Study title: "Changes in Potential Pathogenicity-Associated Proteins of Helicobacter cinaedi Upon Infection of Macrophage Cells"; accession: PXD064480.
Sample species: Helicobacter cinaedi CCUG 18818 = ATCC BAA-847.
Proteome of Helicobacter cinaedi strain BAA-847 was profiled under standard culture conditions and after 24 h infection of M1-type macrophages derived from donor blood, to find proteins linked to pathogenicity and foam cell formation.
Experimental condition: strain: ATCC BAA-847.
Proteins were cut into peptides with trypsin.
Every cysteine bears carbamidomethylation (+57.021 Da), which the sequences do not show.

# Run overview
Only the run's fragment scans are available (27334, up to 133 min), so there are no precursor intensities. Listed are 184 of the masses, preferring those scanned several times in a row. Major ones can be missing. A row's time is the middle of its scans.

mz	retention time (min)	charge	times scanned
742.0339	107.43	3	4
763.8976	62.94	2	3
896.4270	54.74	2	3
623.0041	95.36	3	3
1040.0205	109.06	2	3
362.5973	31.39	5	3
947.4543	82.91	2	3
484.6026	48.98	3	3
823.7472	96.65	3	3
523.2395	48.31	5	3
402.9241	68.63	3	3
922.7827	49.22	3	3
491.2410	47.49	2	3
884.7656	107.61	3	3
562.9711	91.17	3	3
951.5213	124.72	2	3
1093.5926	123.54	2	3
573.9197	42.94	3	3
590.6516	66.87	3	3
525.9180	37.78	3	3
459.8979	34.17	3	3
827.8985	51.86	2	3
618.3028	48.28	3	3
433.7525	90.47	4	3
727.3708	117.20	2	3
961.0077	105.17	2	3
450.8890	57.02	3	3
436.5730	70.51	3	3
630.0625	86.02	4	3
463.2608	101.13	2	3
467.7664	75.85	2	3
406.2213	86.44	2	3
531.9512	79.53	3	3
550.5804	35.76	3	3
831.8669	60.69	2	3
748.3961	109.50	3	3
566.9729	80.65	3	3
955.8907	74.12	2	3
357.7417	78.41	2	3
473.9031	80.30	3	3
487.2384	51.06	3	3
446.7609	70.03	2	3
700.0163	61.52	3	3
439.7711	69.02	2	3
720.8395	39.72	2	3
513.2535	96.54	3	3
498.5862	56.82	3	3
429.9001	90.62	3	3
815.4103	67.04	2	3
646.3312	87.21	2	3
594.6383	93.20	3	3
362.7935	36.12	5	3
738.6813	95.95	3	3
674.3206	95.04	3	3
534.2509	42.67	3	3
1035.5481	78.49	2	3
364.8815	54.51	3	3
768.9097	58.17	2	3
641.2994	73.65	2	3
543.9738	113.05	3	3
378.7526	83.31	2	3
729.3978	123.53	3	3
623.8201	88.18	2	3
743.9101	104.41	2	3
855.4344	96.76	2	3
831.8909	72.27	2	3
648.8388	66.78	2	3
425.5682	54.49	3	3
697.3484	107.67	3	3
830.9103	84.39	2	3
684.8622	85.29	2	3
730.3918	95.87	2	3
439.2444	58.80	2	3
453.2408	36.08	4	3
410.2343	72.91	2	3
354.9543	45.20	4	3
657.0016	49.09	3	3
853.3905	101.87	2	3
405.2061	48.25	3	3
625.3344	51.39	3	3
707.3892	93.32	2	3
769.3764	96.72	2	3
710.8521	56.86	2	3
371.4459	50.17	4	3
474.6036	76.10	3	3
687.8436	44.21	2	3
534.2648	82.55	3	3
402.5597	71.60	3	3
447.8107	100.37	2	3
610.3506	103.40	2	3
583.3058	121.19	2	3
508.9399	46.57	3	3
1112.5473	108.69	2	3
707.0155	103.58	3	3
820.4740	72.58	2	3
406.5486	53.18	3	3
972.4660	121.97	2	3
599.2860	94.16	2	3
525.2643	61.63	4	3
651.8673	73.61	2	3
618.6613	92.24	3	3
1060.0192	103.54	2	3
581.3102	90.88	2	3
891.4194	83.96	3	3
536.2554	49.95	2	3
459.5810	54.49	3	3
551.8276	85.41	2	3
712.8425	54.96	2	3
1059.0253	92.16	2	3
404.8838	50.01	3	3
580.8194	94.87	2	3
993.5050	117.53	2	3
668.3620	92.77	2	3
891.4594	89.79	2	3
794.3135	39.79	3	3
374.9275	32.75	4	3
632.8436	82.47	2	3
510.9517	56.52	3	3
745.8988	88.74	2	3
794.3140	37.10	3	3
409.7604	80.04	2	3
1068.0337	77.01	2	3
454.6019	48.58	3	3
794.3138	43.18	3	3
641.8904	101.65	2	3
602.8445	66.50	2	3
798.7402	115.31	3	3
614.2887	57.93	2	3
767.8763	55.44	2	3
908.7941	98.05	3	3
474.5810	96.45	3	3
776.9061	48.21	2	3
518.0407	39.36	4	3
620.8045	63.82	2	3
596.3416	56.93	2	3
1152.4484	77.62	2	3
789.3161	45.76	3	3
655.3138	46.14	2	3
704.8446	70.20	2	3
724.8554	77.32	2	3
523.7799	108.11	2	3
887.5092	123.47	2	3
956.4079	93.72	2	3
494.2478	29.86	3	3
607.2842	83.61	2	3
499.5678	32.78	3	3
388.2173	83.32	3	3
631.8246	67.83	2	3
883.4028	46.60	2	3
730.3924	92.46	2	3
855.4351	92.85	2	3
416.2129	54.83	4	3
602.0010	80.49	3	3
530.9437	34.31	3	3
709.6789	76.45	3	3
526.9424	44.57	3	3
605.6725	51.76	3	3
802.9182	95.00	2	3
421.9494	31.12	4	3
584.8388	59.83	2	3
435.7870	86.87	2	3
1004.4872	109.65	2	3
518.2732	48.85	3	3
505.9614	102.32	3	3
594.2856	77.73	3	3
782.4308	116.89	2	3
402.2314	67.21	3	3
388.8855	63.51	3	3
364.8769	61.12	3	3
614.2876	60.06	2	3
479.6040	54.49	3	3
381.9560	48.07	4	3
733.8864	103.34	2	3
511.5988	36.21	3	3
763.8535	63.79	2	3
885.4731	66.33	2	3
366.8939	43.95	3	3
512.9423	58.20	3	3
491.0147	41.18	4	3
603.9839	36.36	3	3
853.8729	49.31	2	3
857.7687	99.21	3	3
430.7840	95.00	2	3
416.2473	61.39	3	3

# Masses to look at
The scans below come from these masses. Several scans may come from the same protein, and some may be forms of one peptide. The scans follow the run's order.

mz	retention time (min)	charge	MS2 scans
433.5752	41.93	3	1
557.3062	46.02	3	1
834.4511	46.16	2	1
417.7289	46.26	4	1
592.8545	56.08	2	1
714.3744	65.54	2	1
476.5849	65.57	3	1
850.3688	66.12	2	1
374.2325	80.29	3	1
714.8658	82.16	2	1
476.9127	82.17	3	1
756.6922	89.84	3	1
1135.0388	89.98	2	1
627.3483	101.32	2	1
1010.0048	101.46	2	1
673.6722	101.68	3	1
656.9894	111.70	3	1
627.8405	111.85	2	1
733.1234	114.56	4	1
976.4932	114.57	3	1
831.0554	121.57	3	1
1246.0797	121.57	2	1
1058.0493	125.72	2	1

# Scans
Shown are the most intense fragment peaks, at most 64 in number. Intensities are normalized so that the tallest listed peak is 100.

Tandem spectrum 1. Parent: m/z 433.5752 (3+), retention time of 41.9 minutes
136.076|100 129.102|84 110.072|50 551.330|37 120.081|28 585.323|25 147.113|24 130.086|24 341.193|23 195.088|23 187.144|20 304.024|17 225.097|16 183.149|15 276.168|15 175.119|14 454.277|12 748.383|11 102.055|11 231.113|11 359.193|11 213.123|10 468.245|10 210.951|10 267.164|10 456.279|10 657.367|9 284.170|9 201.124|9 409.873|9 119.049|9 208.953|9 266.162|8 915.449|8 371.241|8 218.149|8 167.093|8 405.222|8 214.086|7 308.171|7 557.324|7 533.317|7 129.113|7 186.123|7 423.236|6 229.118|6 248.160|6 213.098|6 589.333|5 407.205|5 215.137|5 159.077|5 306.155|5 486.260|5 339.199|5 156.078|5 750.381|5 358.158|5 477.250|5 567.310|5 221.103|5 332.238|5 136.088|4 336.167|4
Potential peptides: {"KVEVEYPIGHK": "very strong, 99%"}
Source protein: 2-methylcitrate dehydratase (prpD, A0AAI8MPE0)
Assigned peaks: immonium E = 102.055, immonium H = 110.072, y1-18 = 129.102, y1-17 = 130.086, immonium Y = 136.076, y1 = 147.113, GH-28 internal = 167.093, GH internal = 195.088, VE-28 internal = 201.124, VE internal = 229.118, y2-18 = 266.162, y5^2 = 276.168, y2 = 284.170, IGH internal = 308.171, b3-18 = 339.199, y3 = 341.193, EVE internal = 358.158, PIGH internal = 405.222, y4 = 454.277, b4 = 456.279, y5 = 551.330, a5 = 557.324, b5-18 = 567.310, b5 = 585.323, b6 = 748.383

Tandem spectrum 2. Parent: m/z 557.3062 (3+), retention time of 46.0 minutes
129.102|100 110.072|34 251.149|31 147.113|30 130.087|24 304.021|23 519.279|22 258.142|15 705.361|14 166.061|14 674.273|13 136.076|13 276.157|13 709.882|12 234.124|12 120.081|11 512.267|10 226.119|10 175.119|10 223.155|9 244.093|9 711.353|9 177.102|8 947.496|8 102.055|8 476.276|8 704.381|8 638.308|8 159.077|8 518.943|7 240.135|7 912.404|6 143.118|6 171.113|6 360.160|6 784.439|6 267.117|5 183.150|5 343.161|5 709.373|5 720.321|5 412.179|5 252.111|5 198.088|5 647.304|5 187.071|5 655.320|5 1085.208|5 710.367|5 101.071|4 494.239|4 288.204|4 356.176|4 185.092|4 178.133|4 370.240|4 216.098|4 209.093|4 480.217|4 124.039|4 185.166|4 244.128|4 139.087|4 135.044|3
Potential peptides: {"LHNEVKDKLDSIEK as its M+2 isotope": "very strong, 99%"}
Source protein: 2-methylcitrate dehydratase (prpD, A0AAI8MPE0)
Assigned peaks: immonium E = 102.055, immonium H = 110.072, y1-18 = 129.102, y1-17 = 130.087, y1 = 147.113, a2 = 223.155, b2 = 251.149, y2-18 = 258.142, y2 = 276.157, NEV internal = 343.161, y4 = 476.276, HNEV internal = 480.217, b4 = 494.239, y13^3 = 518.943, y13^3 M+1 = 519.279, y6 = 704.381, y12^2 = 709.373, y8 = 947.496

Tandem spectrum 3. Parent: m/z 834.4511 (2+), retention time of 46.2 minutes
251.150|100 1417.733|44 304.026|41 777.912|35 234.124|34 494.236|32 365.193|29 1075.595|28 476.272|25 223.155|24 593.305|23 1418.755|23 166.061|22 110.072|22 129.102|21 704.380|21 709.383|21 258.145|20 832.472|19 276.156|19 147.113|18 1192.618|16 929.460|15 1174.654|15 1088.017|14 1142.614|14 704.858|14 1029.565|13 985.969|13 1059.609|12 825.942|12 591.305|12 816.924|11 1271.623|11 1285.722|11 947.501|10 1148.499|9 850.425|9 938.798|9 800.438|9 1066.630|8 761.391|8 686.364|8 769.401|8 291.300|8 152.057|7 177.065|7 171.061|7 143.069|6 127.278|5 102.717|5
Potential peptides: {"LHNEVKDKLDSIEK": "very strong, 99%"}
Source protein: 2-methylcitrate dehydratase (prpD, A0AAI8MPE0)
Assigned peaks: immonium H = 110.072, y1-18 = 129.102, y1 = 147.113, a2 = 223.155, b2 = 251.150, y2-18 = 258.145, y2 = 276.156, b3 = 365.193, y4 = 476.272, b4 = 494.236, y5 = 591.305, b5 = 593.305, y6-18 = 686.364, y6 = 704.380, y12^2 = 709.383, b13^2 = 761.391, y13-17^2 = 769.401, y13^2 = 777.912, parent-17^2 = 825.942, y7 = 832.472, y8 = 947.501, b9-18 = 1059.609, y9 = 1075.595, y10 = 1174.654, b10 = 1192.618, y11-18 = 1285.722, y12 = 1417.733

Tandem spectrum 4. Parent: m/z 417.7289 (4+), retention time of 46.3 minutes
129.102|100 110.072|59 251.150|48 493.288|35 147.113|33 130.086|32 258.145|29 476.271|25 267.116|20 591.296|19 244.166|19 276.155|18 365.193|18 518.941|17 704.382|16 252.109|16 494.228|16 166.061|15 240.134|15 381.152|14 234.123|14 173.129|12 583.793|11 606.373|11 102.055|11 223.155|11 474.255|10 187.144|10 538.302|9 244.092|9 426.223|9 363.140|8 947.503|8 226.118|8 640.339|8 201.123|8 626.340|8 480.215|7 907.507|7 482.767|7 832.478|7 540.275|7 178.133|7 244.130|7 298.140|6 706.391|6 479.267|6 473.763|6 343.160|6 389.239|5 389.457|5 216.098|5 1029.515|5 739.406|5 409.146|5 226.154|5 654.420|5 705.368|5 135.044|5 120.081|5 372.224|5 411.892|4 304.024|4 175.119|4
The same neutral mass as scan 3, at another charge and at about the same time. Shared peaks include scan 3's b3, y1, y2, y4, y5, y6, y7 and y8.
Potential peptides: {"LHNEVKDKLDSIEK": "very strong, 99%"}
Source protein: 2-methylcitrate dehydratase (prpD, A0AAI8MPE0)
Assigned peaks: immonium E = 102.055, immonium H = 110.072, y1-18 = 129.102, y1-17 = 130.086, y1 = 147.113, SI-28 internal = 173.129, SI internal = 201.123, NE-28 internal = 216.098, a2 = 223.155, NE internal = 244.092, KD internal = 244.130, b2 = 251.150, HN internal = 252.109, y2-18 = 258.145, y2 = 276.155, NEV internal = 343.160, HNE-18 internal = 363.140, b3 = 365.193, KDK internal = 372.224, HNE internal = 381.152, y3 = 389.239, y13^4 = 389.457, b8-18^2 = 473.763, y8^2 = 474.255, y4 = 476.271, b8^2 = 482.767, y13^3 = 518.941, y9^2 = 538.302, y5 = 591.296, b11^2 = 640.339, y6 = 704.382, y7 = 832.478, y8 = 947.503

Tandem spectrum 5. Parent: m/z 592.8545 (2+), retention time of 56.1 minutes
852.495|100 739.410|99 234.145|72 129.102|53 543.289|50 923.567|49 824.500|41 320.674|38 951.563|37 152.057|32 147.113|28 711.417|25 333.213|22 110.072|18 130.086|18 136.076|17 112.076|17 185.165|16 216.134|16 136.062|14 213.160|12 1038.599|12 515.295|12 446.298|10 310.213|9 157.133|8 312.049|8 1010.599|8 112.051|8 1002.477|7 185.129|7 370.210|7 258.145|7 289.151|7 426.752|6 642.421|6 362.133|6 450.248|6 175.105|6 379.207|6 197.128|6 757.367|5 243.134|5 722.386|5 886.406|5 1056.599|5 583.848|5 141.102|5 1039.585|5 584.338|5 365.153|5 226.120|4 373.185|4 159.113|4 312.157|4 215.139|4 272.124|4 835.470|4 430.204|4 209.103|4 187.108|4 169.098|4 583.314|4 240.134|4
Potential peptides: {"RSEGIPVLVSK": "very strong, 99%"}
Source protein: 2-methylcitrate dehydratase (prpD, A0AAI8MPE0)
Assigned peaks: y1-18 = 129.102, y1-17 = 130.086, y1 = 147.113, VS-28 internal = 159.113, VS-18 internal = 169.098, VL-28 internal = 185.165, VS internal = 187.108, PV internal = 197.128, VL internal = 213.160, y2-18 = 216.134, y2 = 234.145, IPV internal = 310.213, b6^2 = 320.674, y3 = 333.213, b7^2 = 370.210, b3 = 373.185, b8^2 = 426.752, b4 = 430.204, y4 = 446.298, a5 = 515.295, b5 = 543.289, parent-18^2 = 583.848, parent-17^2 = 584.338, y6 = 642.421, a7 = 711.417, b7-17 = 722.386, b7 = 739.410, a8 = 824.500, b8-17 = 835.470, b8 = 852.495, a9 = 923.567, b9 = 951.563, a10 = 1010.599, b10 = 1038.599

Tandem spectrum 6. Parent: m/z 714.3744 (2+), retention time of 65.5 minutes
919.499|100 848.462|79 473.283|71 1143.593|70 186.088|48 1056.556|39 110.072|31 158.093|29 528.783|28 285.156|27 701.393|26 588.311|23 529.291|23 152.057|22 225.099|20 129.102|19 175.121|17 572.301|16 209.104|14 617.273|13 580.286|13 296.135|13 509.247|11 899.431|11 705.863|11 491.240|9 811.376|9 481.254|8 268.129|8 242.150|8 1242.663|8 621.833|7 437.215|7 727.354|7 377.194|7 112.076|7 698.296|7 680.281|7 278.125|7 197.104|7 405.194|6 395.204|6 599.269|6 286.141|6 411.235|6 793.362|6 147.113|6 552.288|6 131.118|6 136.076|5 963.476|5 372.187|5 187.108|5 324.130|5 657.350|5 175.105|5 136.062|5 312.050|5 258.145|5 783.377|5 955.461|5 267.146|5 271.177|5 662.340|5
Potential peptides: {"NAVSHAFIDGGALR": "very strong, 99%"}
Source protein: 2-methylcitrate dehydratase (prpD, A0AAI8MPE0)
Assigned peaks: immonium H = 110.072, a2 = 158.093, y1 = 175.121, b2 = 186.088, VS internal = 187.108, SH-28 internal = 197.104, HA internal = 209.104, SH internal = 225.099, GAL internal = 242.150, AVS internal = 258.145, b3-18 = 267.146, b3-17 = 268.129, y2-17 = 271.177, SHA-18 internal = 278.125, b3 = 285.156, IDG internal = 286.141, SHA internal = 296.135, b4 = 372.187, AVSH internal = 395.204, y5 = 473.283, a5 = 481.254, b5-18 = 491.240, b5 = 509.247, y10^2 = 528.783, a6 = 552.288, y11^2 = 572.301, b6 = 580.286, y6 = 588.311, y12^2 = 621.833, y13^2 = 657.350, y7 = 701.393, parent-17^2 = 705.863, b7 = 727.354, y8 = 848.462, y9 = 919.499, b9 = 955.461, y10 = 1056.556, y11 = 1143.593, y12 = 1242.663

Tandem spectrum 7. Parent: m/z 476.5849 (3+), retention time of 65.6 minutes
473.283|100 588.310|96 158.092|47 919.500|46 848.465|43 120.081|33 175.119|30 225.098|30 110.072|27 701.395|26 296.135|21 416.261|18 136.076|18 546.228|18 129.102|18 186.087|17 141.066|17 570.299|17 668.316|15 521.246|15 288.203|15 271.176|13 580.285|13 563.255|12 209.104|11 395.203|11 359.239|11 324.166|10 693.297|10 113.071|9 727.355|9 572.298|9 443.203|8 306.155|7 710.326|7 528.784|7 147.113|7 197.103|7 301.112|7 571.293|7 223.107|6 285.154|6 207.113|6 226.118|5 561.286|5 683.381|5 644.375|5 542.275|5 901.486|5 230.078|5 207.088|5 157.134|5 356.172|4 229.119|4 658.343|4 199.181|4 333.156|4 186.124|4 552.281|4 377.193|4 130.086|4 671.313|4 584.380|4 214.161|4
Same neutral mass as scan 6, at another charge and at about the same time. The peaks in common include scan 6's y1, y5, y6, y7, y8, y9, y10^2 and y11^2.
Potential peptides: {"NAVSHAFIDGGALR": "very strong, 99%"}
Source protein: 2-methylcitrate dehydratase (prpD, A0AAI8MPE0)
Assigned peaks: immonium H = 110.072, immonium F = 120.081, a2 = 158.092, y1 = 175.119, b2 = 186.087, SH-28 internal = 197.103, SH-18 internal = 207.088, HA internal = 209.104, SH internal = 225.098, ID internal = 229.119, DGG internal = 230.078, y2-17 = 271.176, b3 = 285.154, y2 = 288.203, SHA internal = 296.135, DGGA internal = 301.112, VSH-18 internal = 306.155, VSH internal = 324.166, HAF internal = 356.172, y3 = 359.239, AVSH internal = 395.203, y4 = 416.261, SHAF internal = 443.203, y5 = 473.283, y10^2 = 528.784, b6-17 = 563.255, y6-18 = 570.299, y11^2 = 572.298, b6 = 580.285, y6 = 588.310, y7-18 = 683.381, y7 = 701.395, b7-17 = 710.326, b7 = 727.355, y8 = 848.465, y9-18 = 901.486, y9 = 919.500

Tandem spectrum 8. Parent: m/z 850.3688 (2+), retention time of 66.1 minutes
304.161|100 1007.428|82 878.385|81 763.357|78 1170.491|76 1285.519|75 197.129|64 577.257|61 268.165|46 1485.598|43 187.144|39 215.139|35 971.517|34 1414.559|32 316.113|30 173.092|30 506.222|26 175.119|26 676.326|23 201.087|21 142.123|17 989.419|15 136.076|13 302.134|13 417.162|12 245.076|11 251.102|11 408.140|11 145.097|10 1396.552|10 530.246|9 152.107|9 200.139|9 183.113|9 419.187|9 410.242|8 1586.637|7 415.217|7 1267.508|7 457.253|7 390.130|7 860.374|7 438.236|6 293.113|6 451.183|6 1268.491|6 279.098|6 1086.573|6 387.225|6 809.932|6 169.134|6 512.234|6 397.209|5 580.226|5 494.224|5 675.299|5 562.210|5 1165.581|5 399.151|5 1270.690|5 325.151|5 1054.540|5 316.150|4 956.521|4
Potential peptides: {"LTAEDYEDSVASDER": "very strong, 99%"}
Source protein: 2-methylcitrate dehydratase (prpD, A0AAI8MPE0)
Assigned peaks: immonium Y = 136.076, TA-28 internal = 145.097, TA internal = 173.092, y1 = 175.119, a2 = 187.144, b2-18 = 197.129, AE internal = 201.087, b2 = 215.139, ED internal = 245.076, DY-28 internal = 251.102, b3-18 = 268.165, DY internal = 279.098, YE internal = 293.113, TAE internal = 302.134, y2 = 304.161, AED internal = 316.113, a4 = 387.225, EDY-18 internal = 390.130, b4-18 = 397.209, EDY internal = 408.140, b4 = 415.217, TAED internal = 417.162, y3 = 419.187, y4 = 506.222, b5-18 = 512.234, b5 = 530.246, y5 = 577.257, b6-18 = 675.299, y6 = 676.326, y7 = 763.357, y8-18 = 860.374, y8 = 878.385, y9-18 = 989.419, y9 = 1007.428, y10 = 1170.491, y11-18 = 1267.508, y11-17 = 1268.491, y11 = 1285.519, y12 = 1414.559, y13 = 1485.598, y14 = 1586.637

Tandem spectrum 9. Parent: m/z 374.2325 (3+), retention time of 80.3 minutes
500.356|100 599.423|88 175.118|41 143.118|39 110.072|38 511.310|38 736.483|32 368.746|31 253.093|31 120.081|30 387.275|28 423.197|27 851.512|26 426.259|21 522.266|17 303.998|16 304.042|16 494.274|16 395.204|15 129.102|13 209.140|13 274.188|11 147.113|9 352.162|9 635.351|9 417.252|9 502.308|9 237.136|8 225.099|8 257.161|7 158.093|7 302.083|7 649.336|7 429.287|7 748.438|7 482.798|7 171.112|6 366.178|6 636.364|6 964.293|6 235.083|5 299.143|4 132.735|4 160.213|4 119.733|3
Potential peptides: {"VGLDHVLLVR": "very strong, 99%"}
Source protein: 2-methylcitrate dehydratase (prpD, A0AAI8MPE0)
Assigned peaks: immonium H = 110.072, a2 = 129.102, GL-28 internal = 143.118, y1-17 = 158.093, GL internal = 171.112, y1 = 175.118, HV-28 internal = 209.140, DH-28 internal = 225.099, HV internal = 237.136, DH internal = 253.093, y2-17 = 257.161, y2 = 274.188, DHV internal = 352.162, LDH internal = 366.178, y6^2 = 368.746, y3 = 387.275, y7-18^2 = 417.252, GLDH internal = 423.197, y7^2 = 426.259, y8^2 = 482.798, a5 = 494.274, y4 = 500.356, y9-18^2 = 502.308, y9^2 = 511.310, b5 = 522.266, y5 = 599.423, y6 = 736.483, y7 = 851.512

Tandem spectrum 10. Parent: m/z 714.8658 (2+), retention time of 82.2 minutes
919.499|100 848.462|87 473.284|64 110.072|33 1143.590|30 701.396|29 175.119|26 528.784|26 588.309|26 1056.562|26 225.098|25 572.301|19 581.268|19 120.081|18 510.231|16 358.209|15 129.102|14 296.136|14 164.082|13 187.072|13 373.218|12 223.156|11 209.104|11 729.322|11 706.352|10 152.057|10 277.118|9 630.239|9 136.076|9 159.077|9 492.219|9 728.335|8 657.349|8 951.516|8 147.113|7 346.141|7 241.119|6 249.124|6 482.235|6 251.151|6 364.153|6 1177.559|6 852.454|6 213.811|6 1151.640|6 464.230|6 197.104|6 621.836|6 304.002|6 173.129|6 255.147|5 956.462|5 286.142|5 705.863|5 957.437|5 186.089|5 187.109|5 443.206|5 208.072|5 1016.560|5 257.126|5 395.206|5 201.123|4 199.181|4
Against scan 6, the neutral mass is about 0.98 Da heavier. Recurring here: that scan's y8, y9, y10, y10^2, y11, y11^2, y12^2 and y13^2. Shifted by that mass: scan 6's b2 to 187.072, b3 to 286.142, b5 to 510.231, b6 to 581.268, b7 to 728.335.
Potential peptides: {"N[+0.9840]AVSHAFIDGGALR": "very strong, 99%"}
Source protein: 2-methylcitrate dehydratase (prpD, A0AAI8MPE0)
Assigned peaks: immonium H = 110.072, immonium F = 120.081, a2 = 159.077, y1 = 175.119, GGA internal = 186.089, b2 = 187.072, VS internal = 187.109, SH-28 internal = 197.104, HA internal = 209.104, SH internal = 225.098, b3 = 286.142, SHA internal = 296.136, AVSH internal = 395.206, SHAF internal = 443.206, y5 = 473.284, a5 = 482.235, b5-18 = 492.219, b5 = 510.231, y10^2 = 528.784, y11^2 = 572.301, b6 = 581.268, y6 = 588.309, y12^2 = 621.836, y13^2 = 657.349, y7 = 701.396, parent-18^2 = 705.863, parent-17^2 = 706.352, b7 = 728.335, y8 = 848.462, y9 = 919.499, y10 = 1056.562, y11 = 1143.590

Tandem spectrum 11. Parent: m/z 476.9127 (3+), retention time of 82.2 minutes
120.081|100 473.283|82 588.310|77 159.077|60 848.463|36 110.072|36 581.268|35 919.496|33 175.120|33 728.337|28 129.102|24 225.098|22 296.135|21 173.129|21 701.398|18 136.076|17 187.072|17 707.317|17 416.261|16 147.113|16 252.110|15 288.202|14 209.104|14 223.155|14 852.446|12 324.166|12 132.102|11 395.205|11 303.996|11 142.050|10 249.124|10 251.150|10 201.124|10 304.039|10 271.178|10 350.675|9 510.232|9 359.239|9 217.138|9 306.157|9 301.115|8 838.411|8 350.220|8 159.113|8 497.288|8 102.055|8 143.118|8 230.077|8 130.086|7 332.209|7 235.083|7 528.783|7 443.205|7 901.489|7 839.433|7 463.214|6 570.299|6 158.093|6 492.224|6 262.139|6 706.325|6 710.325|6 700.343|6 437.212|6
Same neutral mass as scan 10, in a different charge state and at about the same time. Shared peaks include scan 10's b7, y1, y5, y6, y7, y8, y9 and y10^2.
Potential peptides: {"N[+0.9840]AVSHAFIDGGALR": "very strong, 98%"}
Source protein: 2-methylcitrate dehydratase (prpD, A0AAI8MPE0)
Assigned peaks: immonium H = 110.072, immonium F = 120.081, y1-17 = 158.093, a2 = 159.077, y1 = 175.120, b2 = 187.072, HA internal = 209.104, SH internal = 225.098, DGG internal = 230.077, y2-17 = 271.178, y2 = 288.202, SHA internal = 296.135, DGGA internal = 301.115, VSH-18 internal = 306.157, VSH internal = 324.166, y3 = 359.239, AVSH internal = 395.205, y4 = 416.261, SHAF internal = 443.205, y5 = 473.283, b5-18 = 492.224, b5 = 510.232, y10^2 = 528.783, y6-18 = 570.299, b6 = 581.268, y6 = 588.310, a7 = 700.343, y7 = 701.398, b7-18 = 710.325, b7 = 728.337, y8 = 848.463, y9-18 = 901.489, y9 = 919.496

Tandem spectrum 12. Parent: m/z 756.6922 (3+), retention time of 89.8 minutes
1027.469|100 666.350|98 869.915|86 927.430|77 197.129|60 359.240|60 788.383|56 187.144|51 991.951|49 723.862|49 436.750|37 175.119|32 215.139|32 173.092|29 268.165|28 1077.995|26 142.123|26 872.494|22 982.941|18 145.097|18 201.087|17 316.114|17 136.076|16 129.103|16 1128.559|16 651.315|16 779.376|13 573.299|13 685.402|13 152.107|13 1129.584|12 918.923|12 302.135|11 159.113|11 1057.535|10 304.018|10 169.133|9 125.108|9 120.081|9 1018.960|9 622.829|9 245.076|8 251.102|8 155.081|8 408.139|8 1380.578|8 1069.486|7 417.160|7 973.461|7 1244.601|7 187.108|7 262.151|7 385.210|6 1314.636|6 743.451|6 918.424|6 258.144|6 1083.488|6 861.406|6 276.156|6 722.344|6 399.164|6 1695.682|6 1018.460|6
Compared with scan 8, the neutral mass is about 568.33 Da heavier. The peaks in common include scan 8's b2 and y1. Shifted by that mass: scan 8's y2 to 872.494 (y7 here).
Potential peptides: {"LTAEDYEDSVASDERIDALR": "very strong, 99%"}
Source protein: 2-methylcitrate dehydratase (prpD, A0AAI8MPE0)
Assigned peaks: immonium Y = 136.076, TA-28 internal = 145.097, TA-18 internal = 155.081, SV-28 internal = 159.113, TA internal = 173.092, y1 = 175.119, SV internal = 187.108, a2 = 187.144, b2-18 = 197.129, AE internal = 201.087, b2 = 215.139, ED internal = 245.076, SVA internal = 258.144, b3-18 = 268.165, TAE internal = 302.135, AED internal = 316.114, y3 = 359.240, EDY internal = 408.139, TAED internal = 417.160, y7^2 = 436.750, y10^2 = 573.299, y11^2 = 622.829, y12^2 = 666.350, y13^2 = 723.862, y6 = 743.451, y14-18^2 = 779.376, y14^2 = 788.383, y15-17^2 = 861.406, y15^2 = 869.915, y7 = 872.494, y16-18^2 = 918.424, y16-17^2 = 918.923, y16^2 = 927.430, y17-18^2 = 982.941, y17^2 = 991.951, y18-18^2 = 1018.460, y18-17^2 = 1018.960, y18^2 = 1027.469, y9-17 = 1057.535, y19-17^2 = 1069.486, y19^2 = 1077.995, y10-17 = 1128.559

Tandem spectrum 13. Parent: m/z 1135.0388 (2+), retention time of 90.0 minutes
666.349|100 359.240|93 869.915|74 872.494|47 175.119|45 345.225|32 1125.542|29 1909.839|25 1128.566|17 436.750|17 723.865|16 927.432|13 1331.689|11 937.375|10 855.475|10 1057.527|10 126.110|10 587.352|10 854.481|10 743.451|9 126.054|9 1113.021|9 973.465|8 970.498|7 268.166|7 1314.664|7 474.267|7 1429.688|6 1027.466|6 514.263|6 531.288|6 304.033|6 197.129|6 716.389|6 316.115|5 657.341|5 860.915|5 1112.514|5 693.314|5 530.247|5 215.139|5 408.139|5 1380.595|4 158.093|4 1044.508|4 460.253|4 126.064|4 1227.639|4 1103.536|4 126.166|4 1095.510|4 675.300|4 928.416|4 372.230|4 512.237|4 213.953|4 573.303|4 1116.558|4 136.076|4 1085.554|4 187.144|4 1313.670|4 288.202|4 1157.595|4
Potential peptides: {"LTAEDYEDSVASDERIDALR as its M+1 isotope": "very strong, 99%"}
Source protein: 2-methylcitrate dehydratase (prpD, A0AAI8MPE0)
Assigned peaks: immonium Y = 136.076, y1-17 = 158.093, y1 = 175.119, a2 = 187.144, b2-18 = 197.129, b2 = 215.139, b3-18 = 268.166, y2 = 288.202, AED internal = 316.115, y3 = 359.240, EDY internal = 408.139, y4 = 474.267, b5-18 = 512.237, DERI internal = 514.263, b5 = 530.247, y10^2 = 573.303, y5 = 587.352, y12-18^2 = 657.341, y12^2 = 666.349, b6-18 = 675.300, b6 = 693.314, y13^2 = 723.865, y6 = 743.451, y7-18 = 854.481, y7-17 = 855.475, y15-18^2 = 860.915, y15^2 = 869.915, y7 = 872.494, y16^2 = 927.432, b8 = 937.375, y8-17 = 970.498, y18^2 = 1027.466, y9-17 = 1057.527, parent-18^2 = 1125.542, y10-17 = 1128.566, y11-17 = 1227.639, y12-18 = 1313.670, y12-17 = 1314.664, y12 = 1331.689, y13-17 = 1429.688, b17 = 1909.839

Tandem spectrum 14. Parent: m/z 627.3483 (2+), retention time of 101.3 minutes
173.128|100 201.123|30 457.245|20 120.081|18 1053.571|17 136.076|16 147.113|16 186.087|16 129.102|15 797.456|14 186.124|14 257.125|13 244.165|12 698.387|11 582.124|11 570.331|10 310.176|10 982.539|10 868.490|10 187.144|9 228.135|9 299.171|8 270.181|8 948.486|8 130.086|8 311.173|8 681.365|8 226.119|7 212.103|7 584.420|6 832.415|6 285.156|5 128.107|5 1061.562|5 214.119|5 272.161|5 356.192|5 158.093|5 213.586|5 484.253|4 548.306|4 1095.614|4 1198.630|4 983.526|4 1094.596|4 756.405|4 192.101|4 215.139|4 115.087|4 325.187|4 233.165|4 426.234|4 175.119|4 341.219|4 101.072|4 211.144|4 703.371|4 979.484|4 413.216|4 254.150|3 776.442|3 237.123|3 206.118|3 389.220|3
Potential peptides: {"SIANAVQIFYK": "very strong, 99%"}
Source protein: 2-methylcitrate dehydratase (prpD, A0AAI8MPE0)
Assigned peaks: immonium Q = 101.072, immonium F = 120.081, y1-18 = 129.102, y1-17 = 130.086, immonium Y = 136.076, y1 = 147.113, AN-28 internal = 158.093, a2 = 173.128, AN internal = 186.087, b2 = 201.123, VQ internal = 228.135, a3 = 244.165, b3-18 = 254.150, ANA internal = 257.125, b3 = 272.161, NAV internal = 285.156, IAN internal = 299.171, y2 = 310.176, VQI internal = 341.219, ANAV internal = 356.192, QIF internal = 389.220, NAVQ internal = 413.216, y7-17^2 = 426.234, b5 = 457.245, y4 = 570.331, y5-17 = 681.365, y5 = 698.387, b8 = 797.456, y7 = 868.490, y8 = 982.539, y9 = 1053.571

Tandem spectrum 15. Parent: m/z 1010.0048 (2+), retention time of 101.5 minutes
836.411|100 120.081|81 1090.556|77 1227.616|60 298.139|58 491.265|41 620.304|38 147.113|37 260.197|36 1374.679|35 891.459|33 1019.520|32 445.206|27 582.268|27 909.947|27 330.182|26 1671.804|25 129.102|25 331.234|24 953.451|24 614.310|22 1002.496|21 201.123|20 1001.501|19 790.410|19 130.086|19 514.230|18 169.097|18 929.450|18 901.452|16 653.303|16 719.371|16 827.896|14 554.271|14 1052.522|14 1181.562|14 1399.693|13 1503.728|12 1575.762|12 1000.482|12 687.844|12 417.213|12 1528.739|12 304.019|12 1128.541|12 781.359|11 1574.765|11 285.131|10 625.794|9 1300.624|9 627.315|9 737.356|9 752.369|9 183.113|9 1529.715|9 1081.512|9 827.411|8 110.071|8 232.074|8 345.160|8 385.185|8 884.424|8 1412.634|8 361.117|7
Potential peptides: {"ISFPAEFHAQTAVECALK": "very strong, 99%"}
Source protein: 2-methylcitrate dehydratase (prpD, A0AAI8MPE0)
Assigned peaks: immonium H = 110.071, immonium F = 120.081, y1-18 = 129.102, y1-17 = 130.086, y1 = 147.113, PA internal = 169.097, b2-18 = 183.113, b2 = 201.123, CA internal = 232.074, y2 = 260.197, PAE internal = 298.139, b3-18 = 330.182, y3 = 331.234, CAL internal = 345.160, ECA internal = 361.117, FPAE internal = 445.206, y4 = 491.265, PAEFH internal = 582.268, y11^2 = 614.310, y5 = 620.304, b6-18 = 627.315, PAEFHA internal = 653.303, y12^2 = 687.844, y6 = 719.371, y13^2 = 752.369, y7 = 790.410, y15-18^2 = 827.411, y15-17^2 = 827.896, y15^2 = 836.411, y8 = 891.459, a8 = 901.452, y16^2 = 909.947, b8 = 929.450, y17^2 = 953.451, b9 = 1000.482, parent-17^2 = 1001.501, y9-17 = 1002.496, y9 = 1019.520, y10 = 1090.556, b10 = 1128.541, y11 = 1227.616, b12 = 1300.624, y12 = 1374.679, b13 = 1399.693, y13 = 1503.728, b14 = 1528.739, y14 = 1574.765, y14 M+1 = 1575.762, y15 = 1671.804

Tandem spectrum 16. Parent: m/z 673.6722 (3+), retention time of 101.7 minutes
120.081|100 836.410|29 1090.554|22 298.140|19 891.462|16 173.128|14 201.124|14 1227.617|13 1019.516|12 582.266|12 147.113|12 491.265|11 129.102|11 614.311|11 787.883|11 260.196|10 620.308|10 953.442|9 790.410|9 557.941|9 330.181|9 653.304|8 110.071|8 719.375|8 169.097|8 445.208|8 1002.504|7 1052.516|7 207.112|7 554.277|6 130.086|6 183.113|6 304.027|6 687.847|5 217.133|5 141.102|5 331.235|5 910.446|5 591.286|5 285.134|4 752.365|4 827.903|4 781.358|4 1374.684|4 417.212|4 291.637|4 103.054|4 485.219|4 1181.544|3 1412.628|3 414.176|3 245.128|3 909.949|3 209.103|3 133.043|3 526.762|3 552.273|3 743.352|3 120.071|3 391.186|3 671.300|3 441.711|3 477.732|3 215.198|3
The same neutral mass as scan 15, in a different charge state and at about the same time. Recurring here: that scan's y10, y11, y11^2, y12, y12^2, y13^2, y15^2 and y16^2.
Potential peptides: {"ISFPAEFHAQTAVECALK": "very strong, 99%"}
Source protein: 2-methylcitrate dehydratase (prpD, A0AAI8MPE0)
Assigned peaks: immonium H = 110.071, immonium F = 120.081, y1-18 = 129.102, y1-17 = 130.086, immonium C(cam) = 133.043, PA-28 internal = 141.102, y1 = 147.113, PA internal = 169.097, a2 = 173.128, b2-18 = 183.113, b2 = 201.124, HA internal = 209.103, FP-28 internal = 217.133, FP internal = 245.128, y2 = 260.196, FH internal = 285.134, PAE internal = 298.140, b3-18 = 330.181, y3 = 331.235, EFH internal = 414.176, FPAE internal = 445.208, y4 = 491.265, y15^3 = 557.941, PAEFH internal = 582.266, y11^2 = 614.311, y5 = 620.308, PAEFHA internal = 653.304, y12^2 = 687.847, y6 = 719.375, y13-18^2 = 743.352, y13^2 = 752.365, y14^2 = 787.883, y7 = 790.410, y15-17^2 = 827.903, y15^2 = 836.410, y8 = 891.462, y16^2 = 909.949, y16^2 M+1 = 910.446, y9-17 = 1002.504, y9 = 1019.516, y10 = 1090.554, y11 = 1227.617, y12 = 1374.684

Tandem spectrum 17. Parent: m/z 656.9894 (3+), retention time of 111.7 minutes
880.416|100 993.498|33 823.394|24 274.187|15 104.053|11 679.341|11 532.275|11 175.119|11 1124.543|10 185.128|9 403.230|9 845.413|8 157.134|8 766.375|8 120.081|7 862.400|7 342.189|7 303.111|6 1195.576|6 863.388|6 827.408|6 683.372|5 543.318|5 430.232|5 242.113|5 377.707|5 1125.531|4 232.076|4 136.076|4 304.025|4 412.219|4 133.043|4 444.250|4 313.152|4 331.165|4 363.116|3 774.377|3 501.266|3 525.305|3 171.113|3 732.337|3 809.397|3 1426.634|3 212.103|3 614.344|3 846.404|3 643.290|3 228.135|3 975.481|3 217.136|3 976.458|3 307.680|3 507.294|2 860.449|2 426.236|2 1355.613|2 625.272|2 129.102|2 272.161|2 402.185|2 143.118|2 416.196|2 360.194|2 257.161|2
Potential peptides: {"IASTAVACAMLGGSFEEVR": "very strong, 99%"}
Source protein: 2-methylcitrate dehydratase (prpD, A0AAI8MPE0)
Assigned peaks: immonium M = 104.053, immonium F = 120.081, immonium C(cam) = 133.043, AV-28 internal = 143.118, a2 = 157.134, AV internal = 171.113, y1 = 175.119, b2 = 185.128, LGG internal = 228.135, AC internal = 232.076, y2-17 = 257.161, b3 = 272.161, y2 = 274.187, ACA internal = 303.111, y5-18^2 = 331.165, CAM internal = 363.116, y3 = 403.230, b5-18 = 426.236, b5 = 444.250, b6-18 = 525.305, y4 = 532.275, b6 = 543.318, b7 = 614.344, y5 = 679.341, y6 = 766.375, b8 = 774.377, y7 = 823.394, b9-18 = 827.408, b9 = 845.413, y8-18 = 862.400, y8-17 = 863.388, y8 = 880.416, y9-18 = 975.481, b10 = 976.458, y9 = 993.498, y10 = 1124.543, y11 = 1195.576, y12 = 1355.613, y13 = 1426.634

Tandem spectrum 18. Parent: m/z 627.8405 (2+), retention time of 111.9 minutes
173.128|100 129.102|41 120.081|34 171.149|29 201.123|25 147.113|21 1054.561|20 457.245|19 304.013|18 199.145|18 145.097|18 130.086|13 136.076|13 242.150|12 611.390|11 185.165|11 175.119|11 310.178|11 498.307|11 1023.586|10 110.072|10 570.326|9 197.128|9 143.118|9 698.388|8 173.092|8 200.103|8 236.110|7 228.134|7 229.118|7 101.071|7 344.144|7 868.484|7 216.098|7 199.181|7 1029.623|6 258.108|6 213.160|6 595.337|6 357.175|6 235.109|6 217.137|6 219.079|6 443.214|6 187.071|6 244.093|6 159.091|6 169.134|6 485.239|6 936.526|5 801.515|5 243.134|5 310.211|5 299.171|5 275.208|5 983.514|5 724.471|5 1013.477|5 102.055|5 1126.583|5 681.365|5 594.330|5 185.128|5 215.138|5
Against scan 14, this peptide measures about 0.98 Da heavier. Shared peaks include that scan's b2, y1, y2, y4, y5 and y7. Moved by the same mass: scan 14's y8 to 983.514, y9 to 1054.561.
Potential peptides: {"SIAN[+0.9840]AVQIFYK": "very strong, 99%"}
Source protein: 2-methylcitrate dehydratase (prpD, A0AAI8MPE0)
Assigned peaks: immonium Q = 101.071, immonium F = 120.081, y1-18 = 129.102, y1-17 = 130.086, immonium Y = 136.076, y1 = 147.113, a2 = 173.128, IA internal = 185.128, AN[+0.9840] internal = 187.071, b2 = 201.123, VQ internal = 228.134, QI internal = 242.150, AN[+0.9840]A internal = 258.108, AVQ internal = 299.171, y2 = 310.178, AN[+0.9840]AV internal = 357.175, y3 = 457.245, y4 = 570.326, y5-17 = 681.365, y5 = 698.388, y7 = 868.484, y8 = 983.514, y9 = 1054.561

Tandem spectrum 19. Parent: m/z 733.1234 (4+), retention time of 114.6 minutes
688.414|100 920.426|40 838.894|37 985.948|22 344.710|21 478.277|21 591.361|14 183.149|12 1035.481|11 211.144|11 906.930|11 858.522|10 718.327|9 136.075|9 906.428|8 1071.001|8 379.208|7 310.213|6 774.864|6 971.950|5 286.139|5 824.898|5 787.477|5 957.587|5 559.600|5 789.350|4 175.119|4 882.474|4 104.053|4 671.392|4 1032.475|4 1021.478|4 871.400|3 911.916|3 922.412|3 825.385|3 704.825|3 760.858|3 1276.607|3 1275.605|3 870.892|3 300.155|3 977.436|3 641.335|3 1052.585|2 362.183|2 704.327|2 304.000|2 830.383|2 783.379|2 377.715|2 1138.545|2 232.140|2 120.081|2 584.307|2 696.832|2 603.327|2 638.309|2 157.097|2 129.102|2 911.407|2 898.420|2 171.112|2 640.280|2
Potential peptides: {"VGELANPADRDHCIQYMVAVPLVFGR as its M+2 isotope": "very strong, 99%"}
Source protein: 2-methylcitrate dehydratase (prpD, A0AAI8MPE0)
Assigned peaks: immonium M = 104.053, immonium F = 120.081, a2 = 129.102, immonium Y = 136.075, b2 = 157.097, VA internal = 171.112, y1 = 175.119, PL-28 internal = 183.149, PL internal = 211.144, y2 = 232.140, b3 = 286.139, GEL internal = 300.155, VPL internal = 310.213, y6^2 = 344.710, y3-17 = 362.183, y3 = 379.208, y4 = 478.277, b15^3 = 559.600, b6 = 584.307, y5 = 591.361, b12^2 = 638.309, y6-17 = 671.392, y6 = 688.414, b13^2 = 718.327, b14^2 = 774.864, y7 = 787.477, b15-17^2 = 830.383, b15^2 = 838.894, y8 = 858.522, b16-17^2 = 911.916, b16^2 = 920.426, y9 = 957.587, b17-17^2 = 977.436, b17^2 = 985.948, b18^2 = 1035.481, b19^2 = 1071.001, b11 = 1138.545, b12 = 1275.605, b12 M+1 = 1276.607

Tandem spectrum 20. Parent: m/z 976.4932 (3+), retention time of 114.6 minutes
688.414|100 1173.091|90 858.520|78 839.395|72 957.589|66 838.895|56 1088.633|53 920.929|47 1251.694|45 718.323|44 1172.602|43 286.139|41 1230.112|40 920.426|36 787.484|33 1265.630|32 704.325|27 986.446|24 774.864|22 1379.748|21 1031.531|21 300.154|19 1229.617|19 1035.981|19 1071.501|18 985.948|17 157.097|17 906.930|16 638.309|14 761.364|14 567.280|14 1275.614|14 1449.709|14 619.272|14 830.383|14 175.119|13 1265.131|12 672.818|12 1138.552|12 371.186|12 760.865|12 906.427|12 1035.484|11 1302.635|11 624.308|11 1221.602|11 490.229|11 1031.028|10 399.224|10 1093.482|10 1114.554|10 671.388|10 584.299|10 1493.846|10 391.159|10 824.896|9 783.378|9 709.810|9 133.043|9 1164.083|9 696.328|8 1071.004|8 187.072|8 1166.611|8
Potential peptides: {"VGELANPADRDHCIQYMVAVPLVFGR": "very strong, 99%"}
Source protein: 2-methylcitrate dehydratase (prpD, A0AAI8MPE0)
Assigned peaks: immonium C(cam) = 133.043, b2 = 157.097, y1 = 175.119, GE internal = 187.072, b3 = 286.139, GEL internal = 300.154, b4 = 399.224, b6-17 = 567.280, b6 = 584.299, b12^2 = 638.309, y6-17 = 671.388, y6 = 688.414, b13-17^2 = 709.810, b13^2 = 718.323, b14^2 = 774.864, y7 = 787.484, b15-17^2 = 830.383, b15^2 = 838.895, b15^2 M+1 = 839.395, y8 = 858.520, b16^2 = 920.426, b16^2 M+1 = 920.929, y9 = 957.589, b17^2 = 985.948, b17^2 M+1 = 986.446, y17^2 = 1031.028, y17^2 M+1 = 1031.531, b18^2 = 1035.484, b18^2 M+1 = 1035.981, b19^2 = 1071.004, b19^2 M+1 = 1071.501, y10 = 1088.633, b11 = 1138.552, y20-17^2 = 1164.083, y21^2 = 1229.617, y21^2 M+1 = 1230.112, y11 = 1251.694, y22^2 = 1265.131, y22^2 M+1 = 1265.630, b12 = 1275.614, y12 = 1379.748

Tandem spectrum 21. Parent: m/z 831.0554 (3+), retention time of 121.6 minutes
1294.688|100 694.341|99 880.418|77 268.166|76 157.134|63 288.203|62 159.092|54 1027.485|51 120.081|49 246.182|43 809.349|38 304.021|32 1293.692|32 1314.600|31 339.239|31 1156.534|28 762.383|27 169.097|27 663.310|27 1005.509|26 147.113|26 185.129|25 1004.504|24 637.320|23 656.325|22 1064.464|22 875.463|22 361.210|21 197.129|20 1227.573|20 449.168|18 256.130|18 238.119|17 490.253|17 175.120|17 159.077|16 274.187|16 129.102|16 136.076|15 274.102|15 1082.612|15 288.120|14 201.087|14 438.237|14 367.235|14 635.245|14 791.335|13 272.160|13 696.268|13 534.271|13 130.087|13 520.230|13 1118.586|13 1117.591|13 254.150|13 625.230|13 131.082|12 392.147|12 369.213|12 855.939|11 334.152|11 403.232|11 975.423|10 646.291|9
Potential peptides: {"AISGEMGYPSALSAEFWGFEDVK": "very strong, 99%"}
Source protein: 2-methylcitrate dehydratase (prpD, A0AAI8MPE0)
Assigned peaks: immonium F = 120.081, y1-18 = 129.102, y1-17 = 130.087, SA-28 internal = 131.082, immonium Y = 136.076, y1 = 147.113, a2 = 157.134, SA internal = 159.077, immonium W = 159.092, b2 = 185.129, AE internal = 201.087, PSA-18 internal = 238.119, y2 = 246.182, b3-18 = 254.150, PSA internal = 256.130, b3 = 272.160, SGE internal = 274.102, SAE internal = 288.120, y3 = 361.210, PSAL internal = 369.213, FED internal = 392.147, GFED internal = 449.168, y4 = 490.253, y5 = 637.320, b7 = 646.291, y6 = 694.341, b8-18 = 791.335, b8 = 809.349, y7 = 880.418, b10-18 = 975.423, y8 = 1027.485, b11 = 1064.464, y9 = 1156.534, y10 = 1227.573, y11 = 1314.600

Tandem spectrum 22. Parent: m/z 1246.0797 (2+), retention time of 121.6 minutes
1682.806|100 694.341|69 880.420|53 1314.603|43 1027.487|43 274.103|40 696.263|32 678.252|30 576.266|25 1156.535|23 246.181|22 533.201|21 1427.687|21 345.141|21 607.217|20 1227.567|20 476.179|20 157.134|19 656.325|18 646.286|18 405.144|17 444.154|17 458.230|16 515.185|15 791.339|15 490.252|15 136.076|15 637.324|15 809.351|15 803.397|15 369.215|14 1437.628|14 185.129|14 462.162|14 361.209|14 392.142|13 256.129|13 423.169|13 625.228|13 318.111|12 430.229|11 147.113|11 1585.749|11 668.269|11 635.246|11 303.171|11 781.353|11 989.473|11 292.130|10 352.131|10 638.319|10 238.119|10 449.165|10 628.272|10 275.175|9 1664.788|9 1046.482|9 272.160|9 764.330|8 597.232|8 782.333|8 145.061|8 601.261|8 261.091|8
The same neutral mass as scan 21, in a different charge state and at about the same time. The peaks in common include that scan's y4, y5, y6, y7, y8, y9, y10 and y11.
Potential peptides: {"AISGEMGYPSALSAEFWGFEDVK": "very strong, 99%"}
Source protein: 2-methylcitrate dehydratase (prpD, A0AAI8MPE0)
Assigned peaks: immonium Y = 136.076, SG internal = 145.061, y1 = 147.113, a2 = 157.134, b2 = 185.129, PSA-18 internal = 238.119, y2 = 246.181, PSA internal = 256.129, EM internal = 261.091, b3 = 272.160, SGE internal = 274.103, GEM internal = 318.111, MGY internal = 352.131, y3 = 361.209, PSAL internal = 369.215, FED internal = 392.142, SGEM internal = 405.144, a5 = 430.229, GFED internal = 449.165, b5 = 458.230, y4 = 490.252, b7-18 = 628.272, y5 = 637.324, b7 = 646.286, y6 = 694.341, a8 = 781.353, b8-18 = 791.339, b8 = 809.351, y7 = 880.420, y8 = 1027.487, y9 = 1156.535, y10 = 1227.567, y11 = 1314.603, y12 = 1427.687, y14 = 1585.749, y15-18 = 1664.788, y15 = 1682.806

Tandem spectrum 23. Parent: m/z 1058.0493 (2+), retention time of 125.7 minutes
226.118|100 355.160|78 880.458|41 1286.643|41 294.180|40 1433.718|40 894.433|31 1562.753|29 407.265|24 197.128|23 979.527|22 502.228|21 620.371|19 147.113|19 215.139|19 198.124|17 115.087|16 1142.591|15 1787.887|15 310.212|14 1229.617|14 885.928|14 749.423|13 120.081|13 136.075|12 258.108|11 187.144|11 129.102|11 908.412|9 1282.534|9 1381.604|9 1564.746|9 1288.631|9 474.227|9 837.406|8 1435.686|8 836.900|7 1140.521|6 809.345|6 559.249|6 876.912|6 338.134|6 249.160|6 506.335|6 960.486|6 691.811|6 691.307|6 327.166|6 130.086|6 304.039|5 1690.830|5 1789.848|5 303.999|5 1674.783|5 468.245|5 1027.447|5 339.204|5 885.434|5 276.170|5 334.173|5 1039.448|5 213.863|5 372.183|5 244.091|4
Potential peptides: {"LTIPQEFGSYVMENVLFK": "very strong, 99%"}
Source protein: 2-methylcitrate dehydratase (prpD, A0AAI8MPE0)
Assigned peaks: immonium F = 120.081, y1-18 = 129.102, y1-17 = 130.086, immonium Y = 136.075, y1 = 147.113, a2 = 187.144, b2-18 = 197.128, PQ-28 internal = 198.124, b2 = 215.139, PQ internal = 226.118, EN internal = 244.091, QE internal = 258.108, y2-18 = 276.170, y2 = 294.180, b3-18 = 310.212, IPQ internal = 339.204, PQE internal = 355.160, y3 = 407.265, IPQE internal = 468.245, PQEF internal = 502.228, y4 = 506.335, PQEFG internal = 559.249, y5 = 620.371, y6 = 749.423, y14-18^2 = 836.900, y14-17^2 = 837.406, y7 = 880.458, y15-18^2 = 885.434, y15-17^2 = 885.928, y15^2 = 894.433, y8 = 979.527, y9 = 1142.591, y10 = 1229.617, y11 = 1286.643, y12 = 1433.718, y13 = 1562.753, y14 = 1690.830, y15 = 1787.887

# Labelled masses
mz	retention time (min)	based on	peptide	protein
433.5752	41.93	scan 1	KVEVEYPIGHK	prpD
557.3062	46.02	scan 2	LHNEVKDKLDSIEK as its M+2 isotope	prpD
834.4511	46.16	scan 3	LHNEVKDKLDSIEK	prpD
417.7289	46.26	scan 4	LHNEVKDKLDSIEK	prpD
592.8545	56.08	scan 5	RSEGIPVLVSK	prpD
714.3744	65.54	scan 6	NAVSHAFIDGGALR	prpD
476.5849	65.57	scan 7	NAVSHAFIDGGALR	prpD
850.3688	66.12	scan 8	LTAEDYEDSVASDER	prpD
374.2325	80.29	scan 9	VGLDHVLLVR	prpD
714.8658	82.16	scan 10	N[+0.9840]AVSHAFIDGGALR	prpD
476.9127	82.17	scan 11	N[+0.9840]AVSHAFIDGGALR	prpD
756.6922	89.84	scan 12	LTAEDYEDSVASDERIDALR	prpD
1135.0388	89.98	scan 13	LTAEDYEDSVASDERIDALR as its M+1 isotope	prpD
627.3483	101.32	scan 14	SIANAVQIFYK	prpD
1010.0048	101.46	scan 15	ISFPAEFHAQTAVECALK	prpD
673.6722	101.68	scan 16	ISFPAEFHAQTAVECALK	prpD
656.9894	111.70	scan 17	IASTAVACAMLGGSFEEVR	prpD
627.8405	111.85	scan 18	SIAN[+0.9840]AVQIFYK	prpD
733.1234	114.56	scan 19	VGELANPADRDHCIQYMVAVPLVFGR as its M+2 isotope	prpD
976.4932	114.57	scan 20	VGELANPADRDHCIQYMVAVPLVFGR	prpD
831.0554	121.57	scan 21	AISGEMGYPSALSAEFWGFEDVK	prpD
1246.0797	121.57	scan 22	AISGEMGYPSALSAEFWGFEDVK	prpD
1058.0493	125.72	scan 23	LTIPQEFGSYVMENVLFK	prpD

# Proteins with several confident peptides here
- Scans 1, 2, 3, 4, 5, 6, 7, 8, 9, 10, 11, 12, 13, 14, 15, 16, 17, 18, 19, 20, 21, 22 and 23: 13 peptides of 2-methylcitrate dehydratase (prpD, A0AAI8MPE0). These scans cover residues 171-213, 243-265, 271-320, 336-381, 403-413, 420-430 and 433-443 of its 484 residues.